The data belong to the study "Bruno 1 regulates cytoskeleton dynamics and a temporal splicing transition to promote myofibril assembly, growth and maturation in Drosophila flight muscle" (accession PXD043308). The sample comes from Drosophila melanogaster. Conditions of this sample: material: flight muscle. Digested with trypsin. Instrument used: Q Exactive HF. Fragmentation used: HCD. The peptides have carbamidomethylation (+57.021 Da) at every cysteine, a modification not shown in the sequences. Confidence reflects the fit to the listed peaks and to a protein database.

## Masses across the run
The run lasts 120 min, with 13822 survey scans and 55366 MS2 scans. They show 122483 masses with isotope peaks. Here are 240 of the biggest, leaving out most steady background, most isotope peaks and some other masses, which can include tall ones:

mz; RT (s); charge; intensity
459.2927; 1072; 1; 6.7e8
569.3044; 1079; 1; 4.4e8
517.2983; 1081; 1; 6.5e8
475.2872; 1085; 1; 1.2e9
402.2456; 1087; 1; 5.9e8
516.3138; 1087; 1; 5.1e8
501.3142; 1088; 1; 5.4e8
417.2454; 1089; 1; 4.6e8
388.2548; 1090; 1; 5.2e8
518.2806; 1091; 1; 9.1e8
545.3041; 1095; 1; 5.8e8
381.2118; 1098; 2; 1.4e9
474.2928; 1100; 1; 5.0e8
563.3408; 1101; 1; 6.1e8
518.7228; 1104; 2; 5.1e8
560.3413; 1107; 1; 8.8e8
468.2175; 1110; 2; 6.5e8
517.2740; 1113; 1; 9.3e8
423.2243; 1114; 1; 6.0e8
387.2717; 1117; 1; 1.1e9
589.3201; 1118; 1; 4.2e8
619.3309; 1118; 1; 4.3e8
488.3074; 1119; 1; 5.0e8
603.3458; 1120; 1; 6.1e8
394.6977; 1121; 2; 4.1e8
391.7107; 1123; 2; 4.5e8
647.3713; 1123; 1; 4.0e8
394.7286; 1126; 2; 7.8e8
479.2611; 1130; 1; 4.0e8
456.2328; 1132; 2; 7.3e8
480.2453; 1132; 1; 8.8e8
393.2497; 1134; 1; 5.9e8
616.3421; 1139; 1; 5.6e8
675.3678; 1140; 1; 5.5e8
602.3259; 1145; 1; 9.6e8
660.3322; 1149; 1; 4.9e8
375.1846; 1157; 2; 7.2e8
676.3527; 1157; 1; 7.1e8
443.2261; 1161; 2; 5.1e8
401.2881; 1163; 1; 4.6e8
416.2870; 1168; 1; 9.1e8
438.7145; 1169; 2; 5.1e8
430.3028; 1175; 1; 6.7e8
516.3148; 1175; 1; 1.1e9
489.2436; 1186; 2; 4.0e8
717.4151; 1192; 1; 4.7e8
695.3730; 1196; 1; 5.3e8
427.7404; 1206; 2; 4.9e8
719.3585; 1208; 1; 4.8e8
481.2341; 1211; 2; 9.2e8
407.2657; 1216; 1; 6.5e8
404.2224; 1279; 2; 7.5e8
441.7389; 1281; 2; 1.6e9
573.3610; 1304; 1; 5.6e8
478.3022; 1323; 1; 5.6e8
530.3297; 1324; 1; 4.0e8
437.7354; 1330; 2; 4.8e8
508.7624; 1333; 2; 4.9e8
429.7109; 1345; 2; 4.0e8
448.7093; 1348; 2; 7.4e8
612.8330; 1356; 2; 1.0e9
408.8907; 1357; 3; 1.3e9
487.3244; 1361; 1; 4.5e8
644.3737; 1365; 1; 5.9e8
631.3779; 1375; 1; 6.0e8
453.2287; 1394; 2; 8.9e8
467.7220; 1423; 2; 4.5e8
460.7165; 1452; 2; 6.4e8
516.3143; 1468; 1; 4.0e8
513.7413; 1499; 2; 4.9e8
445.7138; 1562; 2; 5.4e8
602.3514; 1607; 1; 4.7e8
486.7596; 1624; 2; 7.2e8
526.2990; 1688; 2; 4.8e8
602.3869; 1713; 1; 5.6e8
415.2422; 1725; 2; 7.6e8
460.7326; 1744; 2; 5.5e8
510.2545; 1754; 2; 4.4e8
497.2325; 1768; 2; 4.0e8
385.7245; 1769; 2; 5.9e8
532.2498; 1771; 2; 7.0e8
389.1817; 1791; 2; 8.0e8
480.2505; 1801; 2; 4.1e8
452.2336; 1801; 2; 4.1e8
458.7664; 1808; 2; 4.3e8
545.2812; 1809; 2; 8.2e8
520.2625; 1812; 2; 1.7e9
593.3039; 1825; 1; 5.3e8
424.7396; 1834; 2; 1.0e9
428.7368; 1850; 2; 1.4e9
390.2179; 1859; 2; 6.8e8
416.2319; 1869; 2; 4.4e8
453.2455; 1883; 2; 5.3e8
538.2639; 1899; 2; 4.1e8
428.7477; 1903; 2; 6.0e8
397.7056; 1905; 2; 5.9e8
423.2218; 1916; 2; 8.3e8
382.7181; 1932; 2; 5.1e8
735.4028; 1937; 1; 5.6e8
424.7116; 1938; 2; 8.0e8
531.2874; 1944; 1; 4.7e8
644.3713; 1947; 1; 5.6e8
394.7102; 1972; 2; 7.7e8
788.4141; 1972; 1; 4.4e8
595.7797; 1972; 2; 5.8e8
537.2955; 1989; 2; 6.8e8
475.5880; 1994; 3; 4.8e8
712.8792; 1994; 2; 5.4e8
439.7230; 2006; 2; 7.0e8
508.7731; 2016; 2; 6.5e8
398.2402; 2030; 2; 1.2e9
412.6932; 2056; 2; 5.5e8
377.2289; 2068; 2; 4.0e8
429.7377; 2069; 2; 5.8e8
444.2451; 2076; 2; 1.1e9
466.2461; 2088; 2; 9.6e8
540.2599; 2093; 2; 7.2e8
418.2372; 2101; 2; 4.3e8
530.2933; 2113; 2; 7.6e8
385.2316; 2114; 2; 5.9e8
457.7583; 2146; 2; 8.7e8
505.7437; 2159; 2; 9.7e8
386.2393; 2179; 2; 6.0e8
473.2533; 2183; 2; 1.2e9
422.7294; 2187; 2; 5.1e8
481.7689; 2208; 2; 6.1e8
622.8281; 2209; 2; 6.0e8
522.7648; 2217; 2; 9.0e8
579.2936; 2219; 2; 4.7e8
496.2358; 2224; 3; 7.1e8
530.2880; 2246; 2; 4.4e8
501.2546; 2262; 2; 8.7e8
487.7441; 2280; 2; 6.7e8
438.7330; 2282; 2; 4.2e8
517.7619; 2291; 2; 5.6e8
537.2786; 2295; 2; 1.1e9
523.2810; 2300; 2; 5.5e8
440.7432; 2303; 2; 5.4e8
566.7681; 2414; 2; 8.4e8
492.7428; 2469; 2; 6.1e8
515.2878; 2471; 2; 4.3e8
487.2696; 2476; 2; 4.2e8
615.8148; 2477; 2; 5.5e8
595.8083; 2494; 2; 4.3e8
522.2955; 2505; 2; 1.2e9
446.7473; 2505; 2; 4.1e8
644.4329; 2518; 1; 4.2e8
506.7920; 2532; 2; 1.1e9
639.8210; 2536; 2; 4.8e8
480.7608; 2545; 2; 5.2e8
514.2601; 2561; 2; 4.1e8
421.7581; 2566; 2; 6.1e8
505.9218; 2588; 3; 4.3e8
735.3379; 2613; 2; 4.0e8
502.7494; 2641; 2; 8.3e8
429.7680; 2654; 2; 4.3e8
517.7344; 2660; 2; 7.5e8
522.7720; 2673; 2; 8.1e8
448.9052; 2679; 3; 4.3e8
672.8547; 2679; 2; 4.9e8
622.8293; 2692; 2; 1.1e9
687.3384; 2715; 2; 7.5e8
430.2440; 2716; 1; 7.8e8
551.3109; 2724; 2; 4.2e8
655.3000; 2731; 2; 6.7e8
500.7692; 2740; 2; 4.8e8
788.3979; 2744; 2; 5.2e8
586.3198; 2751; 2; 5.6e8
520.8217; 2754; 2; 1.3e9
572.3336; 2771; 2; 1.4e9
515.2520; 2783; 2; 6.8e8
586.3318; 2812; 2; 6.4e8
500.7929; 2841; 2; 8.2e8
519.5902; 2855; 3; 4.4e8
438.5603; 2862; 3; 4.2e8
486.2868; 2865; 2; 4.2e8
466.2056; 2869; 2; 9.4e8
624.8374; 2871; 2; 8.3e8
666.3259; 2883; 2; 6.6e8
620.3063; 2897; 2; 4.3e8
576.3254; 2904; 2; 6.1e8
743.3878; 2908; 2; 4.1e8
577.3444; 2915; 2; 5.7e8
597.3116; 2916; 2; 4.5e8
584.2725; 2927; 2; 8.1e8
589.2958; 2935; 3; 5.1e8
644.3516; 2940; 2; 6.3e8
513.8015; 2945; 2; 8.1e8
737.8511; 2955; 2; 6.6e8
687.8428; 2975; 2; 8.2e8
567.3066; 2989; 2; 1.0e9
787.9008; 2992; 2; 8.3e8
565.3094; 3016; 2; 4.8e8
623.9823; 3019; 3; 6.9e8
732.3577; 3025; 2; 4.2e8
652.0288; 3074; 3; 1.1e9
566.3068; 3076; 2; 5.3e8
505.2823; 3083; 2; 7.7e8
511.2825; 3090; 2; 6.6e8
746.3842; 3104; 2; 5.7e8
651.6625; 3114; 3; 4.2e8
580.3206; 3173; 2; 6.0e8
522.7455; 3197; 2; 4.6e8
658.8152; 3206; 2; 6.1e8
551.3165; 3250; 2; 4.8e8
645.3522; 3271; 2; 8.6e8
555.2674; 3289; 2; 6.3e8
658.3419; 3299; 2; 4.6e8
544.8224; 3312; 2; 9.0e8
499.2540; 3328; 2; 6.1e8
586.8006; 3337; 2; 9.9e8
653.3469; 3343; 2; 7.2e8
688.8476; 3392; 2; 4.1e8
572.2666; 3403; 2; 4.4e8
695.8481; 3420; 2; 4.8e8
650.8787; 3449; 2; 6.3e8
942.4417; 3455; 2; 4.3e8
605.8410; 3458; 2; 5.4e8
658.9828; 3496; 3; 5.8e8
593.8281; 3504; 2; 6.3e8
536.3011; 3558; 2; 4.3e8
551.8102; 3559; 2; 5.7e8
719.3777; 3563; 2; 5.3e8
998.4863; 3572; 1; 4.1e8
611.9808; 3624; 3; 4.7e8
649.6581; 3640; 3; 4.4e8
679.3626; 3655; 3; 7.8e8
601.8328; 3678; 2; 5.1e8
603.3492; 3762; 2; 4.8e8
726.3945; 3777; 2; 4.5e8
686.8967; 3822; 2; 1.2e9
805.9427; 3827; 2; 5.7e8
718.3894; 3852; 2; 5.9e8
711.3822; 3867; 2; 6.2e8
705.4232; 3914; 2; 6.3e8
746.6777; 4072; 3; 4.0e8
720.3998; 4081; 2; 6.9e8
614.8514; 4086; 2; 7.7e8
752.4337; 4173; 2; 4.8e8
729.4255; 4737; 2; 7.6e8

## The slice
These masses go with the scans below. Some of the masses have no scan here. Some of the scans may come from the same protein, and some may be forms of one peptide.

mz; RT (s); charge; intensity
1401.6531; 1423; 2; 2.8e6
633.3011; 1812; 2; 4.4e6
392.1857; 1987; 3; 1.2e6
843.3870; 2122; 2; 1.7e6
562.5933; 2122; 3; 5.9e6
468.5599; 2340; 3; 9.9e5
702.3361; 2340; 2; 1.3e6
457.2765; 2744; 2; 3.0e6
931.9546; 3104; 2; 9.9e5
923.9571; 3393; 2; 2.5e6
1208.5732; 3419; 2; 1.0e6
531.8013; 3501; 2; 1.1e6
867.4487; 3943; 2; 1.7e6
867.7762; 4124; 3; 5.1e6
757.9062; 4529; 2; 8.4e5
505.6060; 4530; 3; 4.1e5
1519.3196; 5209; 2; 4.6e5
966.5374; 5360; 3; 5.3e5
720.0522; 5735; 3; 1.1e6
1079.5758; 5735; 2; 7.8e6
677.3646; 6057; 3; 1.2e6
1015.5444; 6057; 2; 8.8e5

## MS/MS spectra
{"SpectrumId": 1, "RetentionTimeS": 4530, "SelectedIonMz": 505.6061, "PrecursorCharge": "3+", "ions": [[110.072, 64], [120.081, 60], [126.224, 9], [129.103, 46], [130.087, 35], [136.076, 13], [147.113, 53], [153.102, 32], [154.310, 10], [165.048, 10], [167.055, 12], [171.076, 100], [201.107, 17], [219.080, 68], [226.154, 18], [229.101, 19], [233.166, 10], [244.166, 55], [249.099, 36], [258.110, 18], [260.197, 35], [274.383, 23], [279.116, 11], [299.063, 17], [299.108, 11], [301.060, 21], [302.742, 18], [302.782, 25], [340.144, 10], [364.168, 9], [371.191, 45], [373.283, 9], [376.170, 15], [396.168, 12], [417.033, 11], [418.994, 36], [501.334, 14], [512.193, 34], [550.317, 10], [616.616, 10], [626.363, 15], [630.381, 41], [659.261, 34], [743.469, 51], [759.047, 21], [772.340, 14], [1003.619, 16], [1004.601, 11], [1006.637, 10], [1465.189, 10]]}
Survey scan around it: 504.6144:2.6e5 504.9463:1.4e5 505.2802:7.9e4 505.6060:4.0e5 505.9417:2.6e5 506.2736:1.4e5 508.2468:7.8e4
ID: DMQHFILEQILK - 0.99
Fragment matches:
147.113 → y1
260.197 → y2
373.283 → y3
501.334 → y4
630.381 → y5
743.469 → y6
1003.619 → y8
512.193 → b4
659.261 → b5
772.340 → b6
129.103 → y1-H2O
130.087 → y1-NH3
626.363 → y10-NH3^2
219.080 → a2
258.110 → int. EQ
371.191 → int. LEQ
110.072 → imm. H
120.081 → imm. F

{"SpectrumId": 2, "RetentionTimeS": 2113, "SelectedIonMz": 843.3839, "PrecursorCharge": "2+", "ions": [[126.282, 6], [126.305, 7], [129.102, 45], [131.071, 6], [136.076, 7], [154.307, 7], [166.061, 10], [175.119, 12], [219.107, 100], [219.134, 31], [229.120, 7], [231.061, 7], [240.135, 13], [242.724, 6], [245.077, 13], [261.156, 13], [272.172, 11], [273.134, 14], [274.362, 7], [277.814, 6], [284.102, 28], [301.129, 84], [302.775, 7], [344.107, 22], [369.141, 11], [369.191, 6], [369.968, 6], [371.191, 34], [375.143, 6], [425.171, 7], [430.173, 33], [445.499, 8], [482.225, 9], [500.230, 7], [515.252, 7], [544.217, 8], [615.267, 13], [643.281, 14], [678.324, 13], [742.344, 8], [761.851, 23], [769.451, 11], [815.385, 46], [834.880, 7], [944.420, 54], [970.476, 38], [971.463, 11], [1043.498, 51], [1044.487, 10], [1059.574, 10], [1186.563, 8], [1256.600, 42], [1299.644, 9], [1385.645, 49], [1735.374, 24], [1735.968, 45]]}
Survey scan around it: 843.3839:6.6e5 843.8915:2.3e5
ID: YHENVVEHYENPR - 0.99
Fragment matches:
175.119 → y1
272.172 → y2
515.252 → y4
678.324 → y5
815.385 → y6
944.420 → y7
1043.498 → y8
1256.600 → y10
1385.645 → y11
761.851 → y12^2
301.129 → b2
430.173 → b3
544.217 → b4
643.281 → b5
742.344 → b6
369.191 → y3-NH3
273.134 → a2
834.880 → prec-NH3^2
229.120 → int. VE
136.076 → imm. Y

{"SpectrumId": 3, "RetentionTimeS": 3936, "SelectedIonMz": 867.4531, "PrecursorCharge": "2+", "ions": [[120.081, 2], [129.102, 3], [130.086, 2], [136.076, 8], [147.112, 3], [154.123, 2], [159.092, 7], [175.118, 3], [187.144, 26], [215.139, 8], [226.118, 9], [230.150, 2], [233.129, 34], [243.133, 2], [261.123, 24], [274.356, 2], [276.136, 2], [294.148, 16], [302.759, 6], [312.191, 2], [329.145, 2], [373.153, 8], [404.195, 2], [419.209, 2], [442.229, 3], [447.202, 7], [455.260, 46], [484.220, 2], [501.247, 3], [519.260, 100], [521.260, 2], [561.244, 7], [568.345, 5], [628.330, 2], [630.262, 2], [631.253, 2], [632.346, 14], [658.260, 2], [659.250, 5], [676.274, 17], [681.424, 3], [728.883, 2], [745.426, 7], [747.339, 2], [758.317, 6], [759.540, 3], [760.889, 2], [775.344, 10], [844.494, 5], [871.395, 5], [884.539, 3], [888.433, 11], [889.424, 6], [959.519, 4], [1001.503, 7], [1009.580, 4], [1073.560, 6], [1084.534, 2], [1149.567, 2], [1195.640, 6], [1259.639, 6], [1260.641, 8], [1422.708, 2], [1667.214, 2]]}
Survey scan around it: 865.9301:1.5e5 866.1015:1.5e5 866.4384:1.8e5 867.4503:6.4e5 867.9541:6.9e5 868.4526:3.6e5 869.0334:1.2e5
ID: TLPYWNDVIIPQM[+15.9949]K - 0.99
Fragment matches:
147.112 → y1
294.148 → y2
519.260 → y4
632.346 → y5
745.426 → y6
844.494 → y7
959.519 → y8
1073.560 → y9
1259.639 → y10
1422.708 → y11
215.139 → b2
312.191 → b3
129.102 → y1-H2O
130.086 → y1-NH3
230.150 → y2-CH4SO
276.136 → y2-H2O
404.195 → y3-H2O
455.260 → y4-CH4SO
501.247 → y4-H2O
568.345 → y5-CH4SO
681.424 → y6-CH4SO
1195.640 → y10-CH4SO
1084.534 → b9-H2O
187.144 → a2
226.118 → int. PQ
233.129 → int. PY-CO
261.123 → int. PY
329.145 → int. NDV
373.153 → int. PQM[+15.9949]
442.229 → int. NDVI
447.202 → int. PYW
561.244 → int. PYWN
676.274 → int. PYWND
775.344 → int. PYWNDV
136.076 → imm. Y
159.092 → imm. W
1260.641 → y10 isotope

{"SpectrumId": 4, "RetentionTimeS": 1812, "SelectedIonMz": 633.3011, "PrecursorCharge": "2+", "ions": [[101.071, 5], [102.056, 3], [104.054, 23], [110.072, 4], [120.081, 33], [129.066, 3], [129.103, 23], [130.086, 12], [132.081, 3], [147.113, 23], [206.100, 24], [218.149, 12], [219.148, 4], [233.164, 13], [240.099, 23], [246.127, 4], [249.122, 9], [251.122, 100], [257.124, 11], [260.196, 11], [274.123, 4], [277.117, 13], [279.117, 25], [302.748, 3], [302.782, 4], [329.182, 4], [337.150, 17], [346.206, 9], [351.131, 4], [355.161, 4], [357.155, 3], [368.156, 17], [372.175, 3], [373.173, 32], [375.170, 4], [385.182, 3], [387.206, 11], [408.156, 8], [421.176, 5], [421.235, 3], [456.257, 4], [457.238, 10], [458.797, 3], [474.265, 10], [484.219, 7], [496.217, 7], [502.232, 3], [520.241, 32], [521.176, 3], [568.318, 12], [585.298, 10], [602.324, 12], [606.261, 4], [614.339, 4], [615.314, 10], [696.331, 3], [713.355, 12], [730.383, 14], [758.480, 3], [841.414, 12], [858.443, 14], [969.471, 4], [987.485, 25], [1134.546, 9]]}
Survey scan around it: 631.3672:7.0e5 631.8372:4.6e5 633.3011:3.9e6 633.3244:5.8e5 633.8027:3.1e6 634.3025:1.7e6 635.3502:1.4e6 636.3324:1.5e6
ID: MFEQQQQQAK - 0.90
Fragment matches:
147.113 → y1
218.149 → y2
346.206 → y3
474.265 → y4
602.324 → y5
730.383 → y6
858.443 → y7
987.485 → y8
1134.546 → y9
279.117 → b2
408.156 → b3
129.103 → y1-H2O
130.086 → y1-NH3
329.182 → y3-NH3
456.257 → y4-H2O
457.238 → y4-NH3
585.298 → y5-NH3
713.355 → y6-NH3
841.414 → y7-NH3
969.471 → y8-H2O
251.122 → a2
249.122 → int. FE-CO
257.124 → int. QQ
277.117 → int. FE
385.182 → int. QQQ
101.071 → imm. Q
102.056 → imm. E
104.054 → imm. M
120.081 → imm. F

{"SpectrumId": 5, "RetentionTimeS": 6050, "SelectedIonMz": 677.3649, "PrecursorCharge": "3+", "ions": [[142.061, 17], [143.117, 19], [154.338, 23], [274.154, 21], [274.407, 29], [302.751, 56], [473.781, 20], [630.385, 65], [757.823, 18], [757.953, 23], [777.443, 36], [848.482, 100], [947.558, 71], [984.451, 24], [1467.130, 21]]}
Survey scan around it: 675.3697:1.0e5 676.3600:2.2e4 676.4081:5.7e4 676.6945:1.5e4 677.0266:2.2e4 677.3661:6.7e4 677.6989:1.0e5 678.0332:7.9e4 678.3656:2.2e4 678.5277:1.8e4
ID: GLAEQDIEQVVAFIDAALK - 0.90
Fragment matches:
630.385 → y6
777.443 → y7
848.482 → y8
947.558 → y9
984.451 → b9
143.117 → a2

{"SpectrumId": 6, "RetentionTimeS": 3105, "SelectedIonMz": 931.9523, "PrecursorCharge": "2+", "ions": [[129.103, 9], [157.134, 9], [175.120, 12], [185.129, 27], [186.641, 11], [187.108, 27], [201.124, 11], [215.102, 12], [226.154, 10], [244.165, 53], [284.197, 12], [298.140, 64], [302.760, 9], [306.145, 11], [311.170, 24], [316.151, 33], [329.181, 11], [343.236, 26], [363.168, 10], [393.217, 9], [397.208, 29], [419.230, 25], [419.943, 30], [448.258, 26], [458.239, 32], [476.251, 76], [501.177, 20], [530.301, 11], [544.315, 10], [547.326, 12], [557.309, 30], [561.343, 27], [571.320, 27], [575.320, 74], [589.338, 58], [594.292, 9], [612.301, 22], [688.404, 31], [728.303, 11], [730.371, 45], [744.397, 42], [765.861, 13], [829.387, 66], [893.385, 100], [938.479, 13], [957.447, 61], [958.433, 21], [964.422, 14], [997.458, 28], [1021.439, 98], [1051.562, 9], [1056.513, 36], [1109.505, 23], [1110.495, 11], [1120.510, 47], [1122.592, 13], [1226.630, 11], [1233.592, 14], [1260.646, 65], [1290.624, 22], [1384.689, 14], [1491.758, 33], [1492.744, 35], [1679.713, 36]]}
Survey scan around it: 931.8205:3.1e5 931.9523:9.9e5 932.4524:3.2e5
ID: DVTVGTGLVGAPACGDVM[+15.9949]K - 0.99
Fragment matches:
393.217 → y3
893.385 → y8
964.422 → y9
1021.439 → y10
1120.510 → y11
1233.592 → y12
1290.624 → y13
215.102 → b2
316.151 → b3
129.103 → y1-H2O
829.387 → y8-CH4SO
957.447 → y10-CH4SO
1056.513 → y11-CH4SO
1384.689 → y15-CH4SO
765.861 → y16-NH3^2
298.140 → b3-H2O
397.208 → b4-H2O
612.301 → b7-H2O
187.108 → a2
329.181 → int. GTGL
501.177 → int. PACGD

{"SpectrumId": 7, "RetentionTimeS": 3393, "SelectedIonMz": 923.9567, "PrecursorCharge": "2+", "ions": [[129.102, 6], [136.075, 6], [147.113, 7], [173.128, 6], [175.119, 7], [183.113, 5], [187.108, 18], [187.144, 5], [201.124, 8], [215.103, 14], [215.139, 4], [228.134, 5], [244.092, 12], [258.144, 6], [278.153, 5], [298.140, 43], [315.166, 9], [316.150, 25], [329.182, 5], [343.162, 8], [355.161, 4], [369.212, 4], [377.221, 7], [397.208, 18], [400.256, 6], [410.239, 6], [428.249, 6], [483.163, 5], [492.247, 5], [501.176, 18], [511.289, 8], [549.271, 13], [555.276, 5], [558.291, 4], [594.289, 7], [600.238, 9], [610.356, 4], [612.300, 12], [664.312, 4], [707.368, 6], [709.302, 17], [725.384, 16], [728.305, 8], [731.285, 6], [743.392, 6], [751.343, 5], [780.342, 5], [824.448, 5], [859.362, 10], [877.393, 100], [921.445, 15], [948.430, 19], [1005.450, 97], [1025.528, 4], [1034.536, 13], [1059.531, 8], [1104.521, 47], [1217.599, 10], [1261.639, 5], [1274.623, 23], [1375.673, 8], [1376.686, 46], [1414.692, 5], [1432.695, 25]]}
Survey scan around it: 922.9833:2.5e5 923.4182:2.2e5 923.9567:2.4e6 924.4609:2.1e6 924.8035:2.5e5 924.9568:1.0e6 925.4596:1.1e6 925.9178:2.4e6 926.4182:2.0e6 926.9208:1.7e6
Compared with scan 6, this peptide measures about 15.99 Da lighter. Shared peaks include scan 6's b2 and b3. Moved by the same mass: scan 6's y3 to 377.221, y8 to 877.393, y9 to 948.430, y10 to 1005.450, y11 to 1104.521.
ID: DVTVGTGLVGAPACGDVMK - 0.99
Fragment matches:
147.113 → y1
278.153 → y2
377.221 → y3
492.247 → y4
549.271 → y5
709.302 → y6
780.342 → y7
877.393 → y8
948.430 → y9
1005.450 → y10
1104.521 → y11
1217.599 → y12
1274.623 → y13
1375.673 → y14
1432.695 → y15
215.103 → b2
316.150 → b3
743.392 → b8
129.102 → y1-H2O
1414.692 → y15-H2O
298.140 → b3-H2O
397.208 → b4-H2O
555.276 → b6-H2O
612.300 → b7-H2O
725.384 → b8-H2O
824.448 → b9-H2O
187.108 → a2
173.128 → int. VT-CO
183.113 → int. VT-H2O
201.124 → int. VT
228.134 → int. VGA
258.144 → int. TVG
315.166 → int. VGTG
329.182 → int. GTGL
501.176 → int. PACGD

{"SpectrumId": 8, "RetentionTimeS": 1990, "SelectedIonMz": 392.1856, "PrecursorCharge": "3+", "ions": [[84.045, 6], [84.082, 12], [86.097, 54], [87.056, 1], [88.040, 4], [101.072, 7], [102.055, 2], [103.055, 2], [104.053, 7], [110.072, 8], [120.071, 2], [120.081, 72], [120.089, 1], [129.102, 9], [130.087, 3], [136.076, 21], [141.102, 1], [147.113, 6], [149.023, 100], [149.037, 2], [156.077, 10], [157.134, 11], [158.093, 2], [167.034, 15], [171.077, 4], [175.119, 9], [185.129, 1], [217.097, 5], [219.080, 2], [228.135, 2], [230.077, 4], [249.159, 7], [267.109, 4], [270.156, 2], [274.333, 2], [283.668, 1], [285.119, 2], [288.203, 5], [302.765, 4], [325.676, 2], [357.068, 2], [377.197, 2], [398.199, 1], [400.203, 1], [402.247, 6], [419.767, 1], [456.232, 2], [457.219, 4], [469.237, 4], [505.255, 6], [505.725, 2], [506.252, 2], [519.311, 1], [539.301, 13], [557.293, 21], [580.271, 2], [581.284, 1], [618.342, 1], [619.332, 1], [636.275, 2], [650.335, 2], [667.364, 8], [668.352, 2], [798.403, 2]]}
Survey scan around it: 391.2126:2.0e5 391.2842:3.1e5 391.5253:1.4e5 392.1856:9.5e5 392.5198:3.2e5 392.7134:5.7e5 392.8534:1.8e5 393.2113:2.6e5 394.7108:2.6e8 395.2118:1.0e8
ID: FNDMQHNLR - 0.99
Fragment matches:
175.119 → y1
288.203 → y2
402.247 → y3
539.301 → y4
270.156 → y4^2
667.364 → y5
798.403 → y6
457.219 → y7^2
158.093 → y1-NH3
650.335 → y5-NH3
325.676 → y5-NH3^2
505.725 → y8-NH3^2
84.045 → imm. Q-NH3
86.097 → imm. L/I
87.056 → imm. N
88.040 → imm. D
101.072 → imm. Q
104.053 → imm. M
110.072 → imm. H
120.081 → imm. F

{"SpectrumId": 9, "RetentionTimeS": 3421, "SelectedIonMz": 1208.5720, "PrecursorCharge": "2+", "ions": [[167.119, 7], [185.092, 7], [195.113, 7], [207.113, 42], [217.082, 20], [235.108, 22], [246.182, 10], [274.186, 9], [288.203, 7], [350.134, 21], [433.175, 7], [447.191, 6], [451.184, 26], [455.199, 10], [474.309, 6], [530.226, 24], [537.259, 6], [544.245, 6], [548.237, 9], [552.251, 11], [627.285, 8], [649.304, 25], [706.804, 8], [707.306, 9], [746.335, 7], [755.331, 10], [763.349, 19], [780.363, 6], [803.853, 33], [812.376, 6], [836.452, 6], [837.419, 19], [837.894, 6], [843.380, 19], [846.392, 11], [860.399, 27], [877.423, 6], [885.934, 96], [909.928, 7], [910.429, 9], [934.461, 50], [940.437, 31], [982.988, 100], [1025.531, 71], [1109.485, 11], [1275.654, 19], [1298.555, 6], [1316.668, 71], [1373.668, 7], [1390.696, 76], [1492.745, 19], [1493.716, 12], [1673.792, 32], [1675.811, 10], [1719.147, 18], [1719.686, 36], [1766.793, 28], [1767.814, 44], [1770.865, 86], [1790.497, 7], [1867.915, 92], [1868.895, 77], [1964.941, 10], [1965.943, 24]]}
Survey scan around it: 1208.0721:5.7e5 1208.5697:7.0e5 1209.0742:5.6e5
ID: SFDTPPPPMEPGHPYYENIVK picked at isotope +1 - 0.90
Fragment matches:
246.182 → y2
1025.531 → y8
1316.668 → y11
1673.792 → y14
1770.865 → y15
885.934 → y15^2
1867.915 → y16
934.461 → y16^2
1964.941 → y17
982.988 → y17^2
235.108 → b2
350.134 → b3
451.184 → b4
548.237 → b5
780.363 → y13-NH3^2
877.423 → y15-NH3^2
433.175 → b4-H2O
530.226 → b5-H2O
627.285 → b6-H2O
207.113 → a2
167.119 → int. PP-CO
195.113 → int. PP
217.082 → int. DT
455.199 → int. PPME
552.251 → int. PPPME
649.304 → int. PPPPME
1965.943 → y17 isotope

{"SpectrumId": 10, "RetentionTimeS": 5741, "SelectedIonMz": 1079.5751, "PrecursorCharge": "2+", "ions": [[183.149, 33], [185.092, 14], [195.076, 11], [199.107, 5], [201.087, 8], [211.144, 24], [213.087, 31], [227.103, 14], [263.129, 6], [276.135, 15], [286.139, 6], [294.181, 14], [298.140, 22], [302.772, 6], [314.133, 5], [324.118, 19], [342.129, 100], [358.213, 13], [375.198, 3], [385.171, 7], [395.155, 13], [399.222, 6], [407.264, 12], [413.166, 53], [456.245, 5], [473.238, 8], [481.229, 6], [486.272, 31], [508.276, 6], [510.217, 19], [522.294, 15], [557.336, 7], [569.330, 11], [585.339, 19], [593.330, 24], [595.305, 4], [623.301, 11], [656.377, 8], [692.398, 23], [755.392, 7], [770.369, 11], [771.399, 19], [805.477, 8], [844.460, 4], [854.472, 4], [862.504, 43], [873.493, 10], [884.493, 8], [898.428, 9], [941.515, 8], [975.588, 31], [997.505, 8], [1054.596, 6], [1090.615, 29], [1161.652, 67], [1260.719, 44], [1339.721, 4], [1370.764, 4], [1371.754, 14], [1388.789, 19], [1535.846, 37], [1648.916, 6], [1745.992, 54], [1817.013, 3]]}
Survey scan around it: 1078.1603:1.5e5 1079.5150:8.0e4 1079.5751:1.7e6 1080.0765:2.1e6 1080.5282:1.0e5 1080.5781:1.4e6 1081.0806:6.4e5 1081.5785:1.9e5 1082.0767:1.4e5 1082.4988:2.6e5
ID: DPEAPIFQVADIGIVADLFK - 0.99
Fragment matches:
294.181 → y2
407.264 → y3
522.294 → y4
593.330 → y5
692.398 → y6
805.477 → y7
862.504 → y8
975.588 → y9
1090.615 → y10
1161.652 → y11
1260.719 → y12
1388.789 → y13
1535.846 → y14
1648.916 → y15
1745.992 → y16
873.493 → y16^2
1817.013 → y17
213.087 → b2
342.129 → b3
413.166 → b4
510.217 → b5
623.301 → b6
770.369 → b7
898.428 → b8
997.505 → b9
1370.764 → y13-H2O
1371.754 → y13-NH3
195.076 → b2-H2O
324.118 → b3-H2O
395.155 → b4-H2O
185.092 → a2
314.133 → a3
385.171 → a4
595.305 → a6
183.149 → int. PI-CO
199.107 → int. PE-CO
201.087 → int. EA
211.144 → int. PI
227.103 → int. PE
276.135 → int. FQ
286.139 → int. VAD
298.140 → int. PEA
358.213 → int. PIF
399.222 → int. VADI
486.272 → int. PIFQ
508.276 → int. PEAPI
585.339 → int. PIFQV
656.377 → int. PIFQVA

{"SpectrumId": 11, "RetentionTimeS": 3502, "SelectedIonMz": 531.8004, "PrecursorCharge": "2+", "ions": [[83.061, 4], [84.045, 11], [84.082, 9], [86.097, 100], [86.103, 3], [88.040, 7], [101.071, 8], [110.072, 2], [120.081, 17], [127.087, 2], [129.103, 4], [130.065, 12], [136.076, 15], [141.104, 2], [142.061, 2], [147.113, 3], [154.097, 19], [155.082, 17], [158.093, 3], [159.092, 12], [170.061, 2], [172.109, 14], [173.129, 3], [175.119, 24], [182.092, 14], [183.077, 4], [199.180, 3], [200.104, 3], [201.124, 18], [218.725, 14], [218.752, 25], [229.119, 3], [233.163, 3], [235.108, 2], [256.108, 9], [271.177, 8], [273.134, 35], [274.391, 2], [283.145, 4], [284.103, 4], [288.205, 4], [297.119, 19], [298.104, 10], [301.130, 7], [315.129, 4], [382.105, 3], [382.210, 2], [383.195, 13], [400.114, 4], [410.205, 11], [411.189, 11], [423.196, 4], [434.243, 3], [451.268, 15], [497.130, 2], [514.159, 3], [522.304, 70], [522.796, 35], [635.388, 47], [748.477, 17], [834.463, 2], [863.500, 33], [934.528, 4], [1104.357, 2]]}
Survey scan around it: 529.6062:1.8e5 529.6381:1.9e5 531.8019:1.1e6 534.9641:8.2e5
ID: QADLIAYLR - 0.99
Fragment matches:
175.119 → y1
288.205 → y2
451.268 → y3
522.304 → y4
635.388 → y5
748.477 → y6
863.500 → y7
934.528 → y8
200.104 → b2
315.129 → b3
158.093 → y1-NH3
271.177 → y2-NH3
434.243 → y3-NH3
182.092 → b2-H2O
183.077 → b2-NH3
297.119 → b3-H2O
298.104 → b3-NH3
410.205 → b4-H2O
411.189 → b4-NH3
101.071 → a1
172.109 → a2
522.796 → prec-H2O^2
201.124 → int. DL-CO
229.119 → int. DL
235.108 → int. AY
84.045 → imm. Q-NH3
86.097 → imm. L/I
88.040 → imm. D
136.076 → imm. Y

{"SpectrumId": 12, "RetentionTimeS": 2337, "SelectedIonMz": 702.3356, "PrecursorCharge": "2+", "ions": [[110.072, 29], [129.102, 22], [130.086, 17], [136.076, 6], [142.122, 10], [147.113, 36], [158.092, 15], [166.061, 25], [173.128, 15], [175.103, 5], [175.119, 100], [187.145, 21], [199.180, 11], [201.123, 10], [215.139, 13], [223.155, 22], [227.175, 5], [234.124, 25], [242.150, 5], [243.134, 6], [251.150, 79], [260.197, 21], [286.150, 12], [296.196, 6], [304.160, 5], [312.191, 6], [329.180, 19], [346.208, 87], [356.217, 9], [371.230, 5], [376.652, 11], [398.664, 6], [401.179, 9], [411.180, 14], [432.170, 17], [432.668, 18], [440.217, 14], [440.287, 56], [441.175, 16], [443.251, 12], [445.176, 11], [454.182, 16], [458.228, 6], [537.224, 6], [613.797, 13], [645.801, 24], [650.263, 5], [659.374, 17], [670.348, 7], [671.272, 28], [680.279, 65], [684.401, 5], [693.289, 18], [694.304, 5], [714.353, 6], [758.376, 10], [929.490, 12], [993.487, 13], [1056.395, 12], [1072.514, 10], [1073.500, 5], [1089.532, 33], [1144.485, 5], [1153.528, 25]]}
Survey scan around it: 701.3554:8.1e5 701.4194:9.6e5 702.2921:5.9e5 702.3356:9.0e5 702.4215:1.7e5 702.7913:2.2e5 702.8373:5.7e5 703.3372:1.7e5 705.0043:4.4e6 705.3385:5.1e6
ID: LHCSM[+15.9949]LAEDAIK - 0.99
Fragment matches:
147.113 → y1
260.197 → y2
993.487 → y9
1153.528 → y10
645.801 → y11^2
251.150 → b2
411.180 → b3
537.224 → b9^2
1144.485 → b10
129.102 → y1-H2O
130.086 → y1-NH3
929.490 → y9-CH4SO
1089.532 → y10-CH4SO
613.797 → y11-CH4SO^2
223.155 → a2
110.072 → imm. H

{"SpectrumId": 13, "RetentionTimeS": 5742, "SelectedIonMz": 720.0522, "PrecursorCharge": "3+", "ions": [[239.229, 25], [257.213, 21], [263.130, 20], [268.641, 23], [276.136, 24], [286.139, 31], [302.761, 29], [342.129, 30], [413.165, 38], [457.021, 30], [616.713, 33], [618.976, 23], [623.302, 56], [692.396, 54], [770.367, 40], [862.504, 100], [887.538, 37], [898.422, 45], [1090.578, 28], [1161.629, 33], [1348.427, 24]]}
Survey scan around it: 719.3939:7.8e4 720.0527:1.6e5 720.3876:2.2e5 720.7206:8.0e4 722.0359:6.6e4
The same neutral mass as scan 10, at another charge and at about the same time. Recurring here: that scan's b3, b4, b6, b7, b8, y6, y8 and y11.
ID: DPEAPIFQVADIGIVADLFK - 0.90
Fragment matches:
692.396 → y6
862.504 → y8
1161.629 → y11
342.129 → b3
413.165 → b4
623.302 → b6
770.367 → b7
898.422 → b8
286.139 → int. VAD

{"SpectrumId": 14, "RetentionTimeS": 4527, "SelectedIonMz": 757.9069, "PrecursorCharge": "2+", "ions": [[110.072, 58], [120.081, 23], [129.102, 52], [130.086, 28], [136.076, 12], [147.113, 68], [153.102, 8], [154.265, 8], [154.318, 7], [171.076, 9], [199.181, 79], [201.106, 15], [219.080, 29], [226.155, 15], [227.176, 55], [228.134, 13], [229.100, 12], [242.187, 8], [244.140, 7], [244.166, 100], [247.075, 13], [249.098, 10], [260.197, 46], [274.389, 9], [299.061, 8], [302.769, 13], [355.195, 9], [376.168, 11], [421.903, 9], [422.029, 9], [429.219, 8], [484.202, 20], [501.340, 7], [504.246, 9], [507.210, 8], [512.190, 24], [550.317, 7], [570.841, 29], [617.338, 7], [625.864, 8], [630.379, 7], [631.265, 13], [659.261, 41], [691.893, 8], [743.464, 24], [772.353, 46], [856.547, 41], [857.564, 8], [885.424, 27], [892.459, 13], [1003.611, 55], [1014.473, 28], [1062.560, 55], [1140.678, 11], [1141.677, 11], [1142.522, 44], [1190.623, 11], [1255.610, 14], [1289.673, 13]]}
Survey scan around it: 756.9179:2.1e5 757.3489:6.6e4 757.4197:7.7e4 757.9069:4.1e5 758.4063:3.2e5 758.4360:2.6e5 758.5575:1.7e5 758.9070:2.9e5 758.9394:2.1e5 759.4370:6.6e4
The same neutral mass as scan 1, at another charge and at about the same time. Shared peaks include that scan's b5, b6, y1, y2, y4, y5, y6 and y8.
ID: DMQHFILEQILK - 0.99
Fragment matches:
147.113 → y1
260.197 → y2
501.340 → y4
630.379 → y5
743.464 → y6
856.547 → y7
1003.611 → y8
1140.678 → y9
570.841 → y9^2
247.075 → b2
512.190 → b4
659.261 → b5
772.353 → b6
885.424 → b7
1014.473 → b8
1142.522 → b9
1255.610 → b10
129.102 → y1-H2O
130.086 → y1-NH3
242.187 → y2-H2O
625.864 → y10-H2O^2
219.080 → a2
631.265 → a5
110.072 → imm. H
120.081 → imm. F
1141.677 → y9 isotope
Likely also present: LIVQGLFQIMEPK/2 at m/z 758.44, with b2 227.176, y2 244.166, y4 504.246, y7 892.459, y9 1062.560, y10 1190.623

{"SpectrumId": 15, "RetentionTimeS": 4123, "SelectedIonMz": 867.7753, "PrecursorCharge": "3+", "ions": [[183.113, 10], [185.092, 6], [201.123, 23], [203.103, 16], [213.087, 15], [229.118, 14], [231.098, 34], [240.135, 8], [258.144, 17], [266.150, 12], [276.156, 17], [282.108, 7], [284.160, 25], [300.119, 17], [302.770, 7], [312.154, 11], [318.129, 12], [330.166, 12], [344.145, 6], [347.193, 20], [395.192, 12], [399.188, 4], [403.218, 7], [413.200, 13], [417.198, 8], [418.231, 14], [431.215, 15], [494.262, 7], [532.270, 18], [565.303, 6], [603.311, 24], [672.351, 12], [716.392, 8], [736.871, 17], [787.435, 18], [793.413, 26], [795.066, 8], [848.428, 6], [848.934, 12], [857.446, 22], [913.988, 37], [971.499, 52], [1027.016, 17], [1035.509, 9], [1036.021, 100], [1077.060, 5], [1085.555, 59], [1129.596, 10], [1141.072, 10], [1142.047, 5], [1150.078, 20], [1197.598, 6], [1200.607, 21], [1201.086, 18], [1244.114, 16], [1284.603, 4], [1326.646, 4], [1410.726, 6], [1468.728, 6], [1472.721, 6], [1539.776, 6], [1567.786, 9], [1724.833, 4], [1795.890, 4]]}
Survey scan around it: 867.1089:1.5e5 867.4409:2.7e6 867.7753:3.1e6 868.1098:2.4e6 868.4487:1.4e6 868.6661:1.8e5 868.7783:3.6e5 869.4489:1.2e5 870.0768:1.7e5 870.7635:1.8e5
ID: NSLKYADLPYMGEITLDNYKPR - 0.45
Fragment matches:
848.934 → y14^2
1200.607 → y20^2
1244.114 → y21^2

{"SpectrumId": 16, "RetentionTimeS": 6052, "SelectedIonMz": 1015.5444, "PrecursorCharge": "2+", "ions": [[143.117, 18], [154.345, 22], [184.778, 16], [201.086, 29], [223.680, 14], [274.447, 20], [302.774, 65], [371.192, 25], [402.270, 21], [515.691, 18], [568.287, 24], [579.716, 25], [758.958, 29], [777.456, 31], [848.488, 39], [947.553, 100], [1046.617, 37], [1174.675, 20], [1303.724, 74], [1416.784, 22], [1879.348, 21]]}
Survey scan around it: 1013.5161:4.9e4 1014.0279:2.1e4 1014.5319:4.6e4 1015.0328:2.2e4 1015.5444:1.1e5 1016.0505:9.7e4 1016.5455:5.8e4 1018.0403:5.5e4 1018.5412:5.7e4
Same neutral mass as scan 5, in a different charge state and at about the same time. Shared peaks include scan 5's y7, y8 and y9.
ID: GLAEQDIEQVVAFIDAALK - 0.99
Fragment matches:
402.270 → y4
777.456 → y7
848.488 → y8
947.553 → y9
1046.617 → y10
1174.675 → y11
1303.724 → y12
1416.784 → y13
371.192 → b4
143.117 → a2
201.086 → int. AE

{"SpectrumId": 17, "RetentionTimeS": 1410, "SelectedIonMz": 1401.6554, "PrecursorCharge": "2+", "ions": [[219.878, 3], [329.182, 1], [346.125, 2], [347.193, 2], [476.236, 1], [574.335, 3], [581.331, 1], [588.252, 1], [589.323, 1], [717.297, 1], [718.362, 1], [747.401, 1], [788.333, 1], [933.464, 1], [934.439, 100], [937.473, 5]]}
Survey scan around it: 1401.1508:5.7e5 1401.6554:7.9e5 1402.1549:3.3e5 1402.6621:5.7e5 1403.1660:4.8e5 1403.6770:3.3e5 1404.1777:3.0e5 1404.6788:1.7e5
ID: no confident match

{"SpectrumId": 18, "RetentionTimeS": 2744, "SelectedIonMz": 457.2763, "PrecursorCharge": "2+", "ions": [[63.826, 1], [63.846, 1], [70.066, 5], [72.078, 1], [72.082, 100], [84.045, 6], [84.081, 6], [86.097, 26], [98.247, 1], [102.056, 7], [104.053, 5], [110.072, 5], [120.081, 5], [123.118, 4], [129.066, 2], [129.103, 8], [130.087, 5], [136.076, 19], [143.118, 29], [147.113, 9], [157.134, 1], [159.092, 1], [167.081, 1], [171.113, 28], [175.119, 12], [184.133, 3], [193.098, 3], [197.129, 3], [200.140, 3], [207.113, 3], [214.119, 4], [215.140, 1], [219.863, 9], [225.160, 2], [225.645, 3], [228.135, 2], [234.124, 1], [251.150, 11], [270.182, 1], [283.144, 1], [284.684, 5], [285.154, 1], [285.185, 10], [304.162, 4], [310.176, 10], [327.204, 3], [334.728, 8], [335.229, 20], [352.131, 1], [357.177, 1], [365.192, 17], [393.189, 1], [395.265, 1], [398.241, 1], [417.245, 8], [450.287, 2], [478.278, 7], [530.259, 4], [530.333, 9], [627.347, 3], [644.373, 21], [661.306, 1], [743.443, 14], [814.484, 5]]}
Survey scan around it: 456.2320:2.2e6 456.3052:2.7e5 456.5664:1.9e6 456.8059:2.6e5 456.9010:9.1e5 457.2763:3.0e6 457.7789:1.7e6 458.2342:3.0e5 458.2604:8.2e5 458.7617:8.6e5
ID: VAVNLLER - 0.99
Fragment matches:
175.119 → y1
304.162 → y2
417.245 → y3
530.333 → y4
644.373 → y5
743.443 → y6
814.484 → y7
171.113 → b2
270.182 → b3
627.347 → y5-NH3
143.118 → a2
200.140 → int. NL-CO
214.119 → int. VN
228.135 → int. NL
285.154 → int. AVN
327.204 → int. VNL
398.241 → int. AVNL
72.082 → imm. V
84.045 → imm. E-H2O
86.097 → imm. L/I
102.056 → imm. E

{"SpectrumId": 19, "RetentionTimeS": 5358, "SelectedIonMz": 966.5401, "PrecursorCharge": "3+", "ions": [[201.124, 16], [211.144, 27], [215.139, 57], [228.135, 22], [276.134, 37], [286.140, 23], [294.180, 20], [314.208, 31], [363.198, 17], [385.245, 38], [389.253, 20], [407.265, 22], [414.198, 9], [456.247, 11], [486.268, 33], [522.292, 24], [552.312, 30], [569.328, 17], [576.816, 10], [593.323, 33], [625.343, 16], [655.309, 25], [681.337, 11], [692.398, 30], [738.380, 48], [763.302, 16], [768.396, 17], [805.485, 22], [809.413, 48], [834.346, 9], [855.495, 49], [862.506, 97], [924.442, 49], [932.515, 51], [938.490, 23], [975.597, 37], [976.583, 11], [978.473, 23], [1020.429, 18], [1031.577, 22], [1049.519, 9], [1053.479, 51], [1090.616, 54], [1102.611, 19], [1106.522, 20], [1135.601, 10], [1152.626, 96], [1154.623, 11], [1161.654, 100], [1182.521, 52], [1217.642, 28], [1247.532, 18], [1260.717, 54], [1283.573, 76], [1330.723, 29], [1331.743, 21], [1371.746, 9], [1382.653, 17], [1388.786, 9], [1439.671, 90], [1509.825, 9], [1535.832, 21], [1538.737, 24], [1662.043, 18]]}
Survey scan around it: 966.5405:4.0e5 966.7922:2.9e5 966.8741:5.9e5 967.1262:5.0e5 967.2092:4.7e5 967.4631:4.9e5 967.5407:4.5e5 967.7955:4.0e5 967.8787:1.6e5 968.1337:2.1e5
Relative to scan 10, this peptide measures about 739.46 Da heavier. The peaks in common include that scan's y7, y8, y9, y10, y11, y12, y13 and y14. Shifted by that mass: that scan's b4 to 1152.626 (b11 here), b7 to 1509.825 (b14 here).
ID: TIVAINKDPEAPIFQVADIGIVADLFK - 0.99
Fragment matches:
294.180 → y2
407.265 → y3
522.292 → y4
593.323 → y5
692.398 → y6
805.485 → y7
862.506 → y8
975.597 → y9
1090.616 → y10
1161.654 → y11
1260.717 → y12
1388.786 → y13
1535.832 → y14
215.139 → b2
314.208 → b3
385.245 → b4
855.495 → b8
1152.626 → b11
576.816 → b11^2
625.343 → b12^2
1509.825 → b14
1371.746 → y13-NH3
1135.601 → b11-NH3
211.144 → int. PI
228.135 → int. IN
276.134 → int. FQ
286.140 → int. VAD
414.198 → int. QVAD
486.268 → int. PIFQ
Likely also present: MSMQDGIAWLNLVGVTEEDAGEYTLR/3 at m/z 966.79, with y3 389.253, y4 552.312, y6 738.380, y7 809.413, b8 834.346, y8 924.442, b9 1020.429, y9 1053.479, y10 1182.521, y11 1283.573, y12 1382.653, y13 1439.671, y14 1538.737

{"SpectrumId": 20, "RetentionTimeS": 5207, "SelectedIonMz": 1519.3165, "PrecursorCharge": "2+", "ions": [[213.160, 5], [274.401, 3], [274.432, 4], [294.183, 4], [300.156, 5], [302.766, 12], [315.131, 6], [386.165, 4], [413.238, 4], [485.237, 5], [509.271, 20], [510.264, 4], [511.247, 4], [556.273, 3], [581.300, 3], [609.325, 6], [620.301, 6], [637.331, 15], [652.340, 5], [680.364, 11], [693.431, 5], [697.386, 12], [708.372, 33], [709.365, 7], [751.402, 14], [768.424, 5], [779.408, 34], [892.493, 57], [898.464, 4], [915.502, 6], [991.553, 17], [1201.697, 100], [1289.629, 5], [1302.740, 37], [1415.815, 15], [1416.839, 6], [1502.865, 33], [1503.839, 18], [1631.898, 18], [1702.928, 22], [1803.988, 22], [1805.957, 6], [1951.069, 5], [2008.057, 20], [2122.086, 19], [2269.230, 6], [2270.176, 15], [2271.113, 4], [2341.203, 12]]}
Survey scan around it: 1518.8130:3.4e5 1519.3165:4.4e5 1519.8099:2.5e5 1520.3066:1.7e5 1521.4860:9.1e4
ID: VLVAENAAFN[+0.9840]GFTAESLTPLVLAAQSQFK - 0.85
Fragment matches:
294.183 → y2
509.271 → y4
637.331 → y5
708.372 → y6
779.408 → y7
892.493 → y8
991.553 → y9
1201.697 → y11
1302.740 → y12
1415.815 → y13
1502.865 → y14
1631.898 → y15
1702.928 → y16
1803.988 → y17
1951.069 → y18
2008.057 → y19
2270.176 → y21
2341.203 → y22
213.160 → b2
697.386 → b7
768.424 → b8
915.502 → b9
620.301 → y5-NH3
609.325 → b6-NH3
680.364 → b7-NH3
751.402 → b8-NH3
898.464 → b9-NH3
300.156 → int. VAE
315.131 → int. AEN
386.165 → int. AENA
413.238 → int. LVAE

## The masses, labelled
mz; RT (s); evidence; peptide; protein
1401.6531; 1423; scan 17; not assigned; -
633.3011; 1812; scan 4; MFEQQQQQAK; Strn-Mlck
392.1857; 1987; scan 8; FNDMQHNLR; AspRS-m
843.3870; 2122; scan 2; YHENVVEHYENPR; IscU
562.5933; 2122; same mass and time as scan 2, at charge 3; YHENVVEHYENPR; IscU
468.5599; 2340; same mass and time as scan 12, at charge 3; LHCSM[+15.9949]LAEDAIK; IscU
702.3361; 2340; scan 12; LHCSM[+15.9949]LAEDAIK; IscU
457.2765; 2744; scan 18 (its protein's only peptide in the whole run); VAVNLLER; Lnpk (rests on one peptide)
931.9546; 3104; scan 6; DVTVGTGLVGAPACGDVM[+15.9949]K; IscU
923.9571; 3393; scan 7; DVTVGTGLVGAPACGDVMK; IscU
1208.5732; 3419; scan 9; SFDTPPPPMEPGHPYYENIVK picked at isotope +1; Pglym78
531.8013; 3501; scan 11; QADLIAYLR; Transmembrane protein 192 (B5RJF0)
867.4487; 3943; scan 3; TLPYWNDVIIPQM[+15.9949]K; Pglym78
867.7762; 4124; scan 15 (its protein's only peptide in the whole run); NSLKYADLPYMGEITLDNYKPR (only a guess); RE10861p (Q9VU89), if the peptide is right (rests on one peptide)
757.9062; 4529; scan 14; DMQHFILEQILK; AspRS-m
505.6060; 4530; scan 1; DMQHFILEQILK; AspRS-m
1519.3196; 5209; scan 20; VLVAENAAFN[+0.9840]GFTAESLTPLVLAAQSQFK; wal
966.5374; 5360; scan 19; TIVAINKDPEAPIFQVADIGIVADLFK; wal
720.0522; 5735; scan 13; DPEAPIFQVADIGIVADLFK; wal
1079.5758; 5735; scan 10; DPEAPIFQVADIGIVADLFK; wal
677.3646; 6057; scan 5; GLAEQDIEQVVAFIDAALK; Shmt
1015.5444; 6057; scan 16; GLAEQDIEQVVAFIDAALK; Shmt

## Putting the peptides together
- Scans 1, 8 and 14: 2 peptides of Aspartyl-tRNA synthetase, mitochondrial, isoform D (AspRS-m, M9PDL2). These scans cover residues 592-600 and 955-966 of its 1139 residues.
- Scans 2, 6, 7 and 12: 3 peptides of Iron-sulfur cluster assembly enzyme IscU (IscU, Q9VHK6). These scans cover residues 26-38, 47-65 and 127-138 of its 154 residues.
- Scans 3 and 9: 2 peptides of Phosphoglycerate mutase (Pglym78, A5XD83). These scans cover residues 119-139 and 165-178 of its 255 residues.
- Scans 10, 13, 19 and 20: 3 peptides of LD07532p (wal, Q7KLW5). These scans cover residues 85-113 and 305-331 of its 340 residues.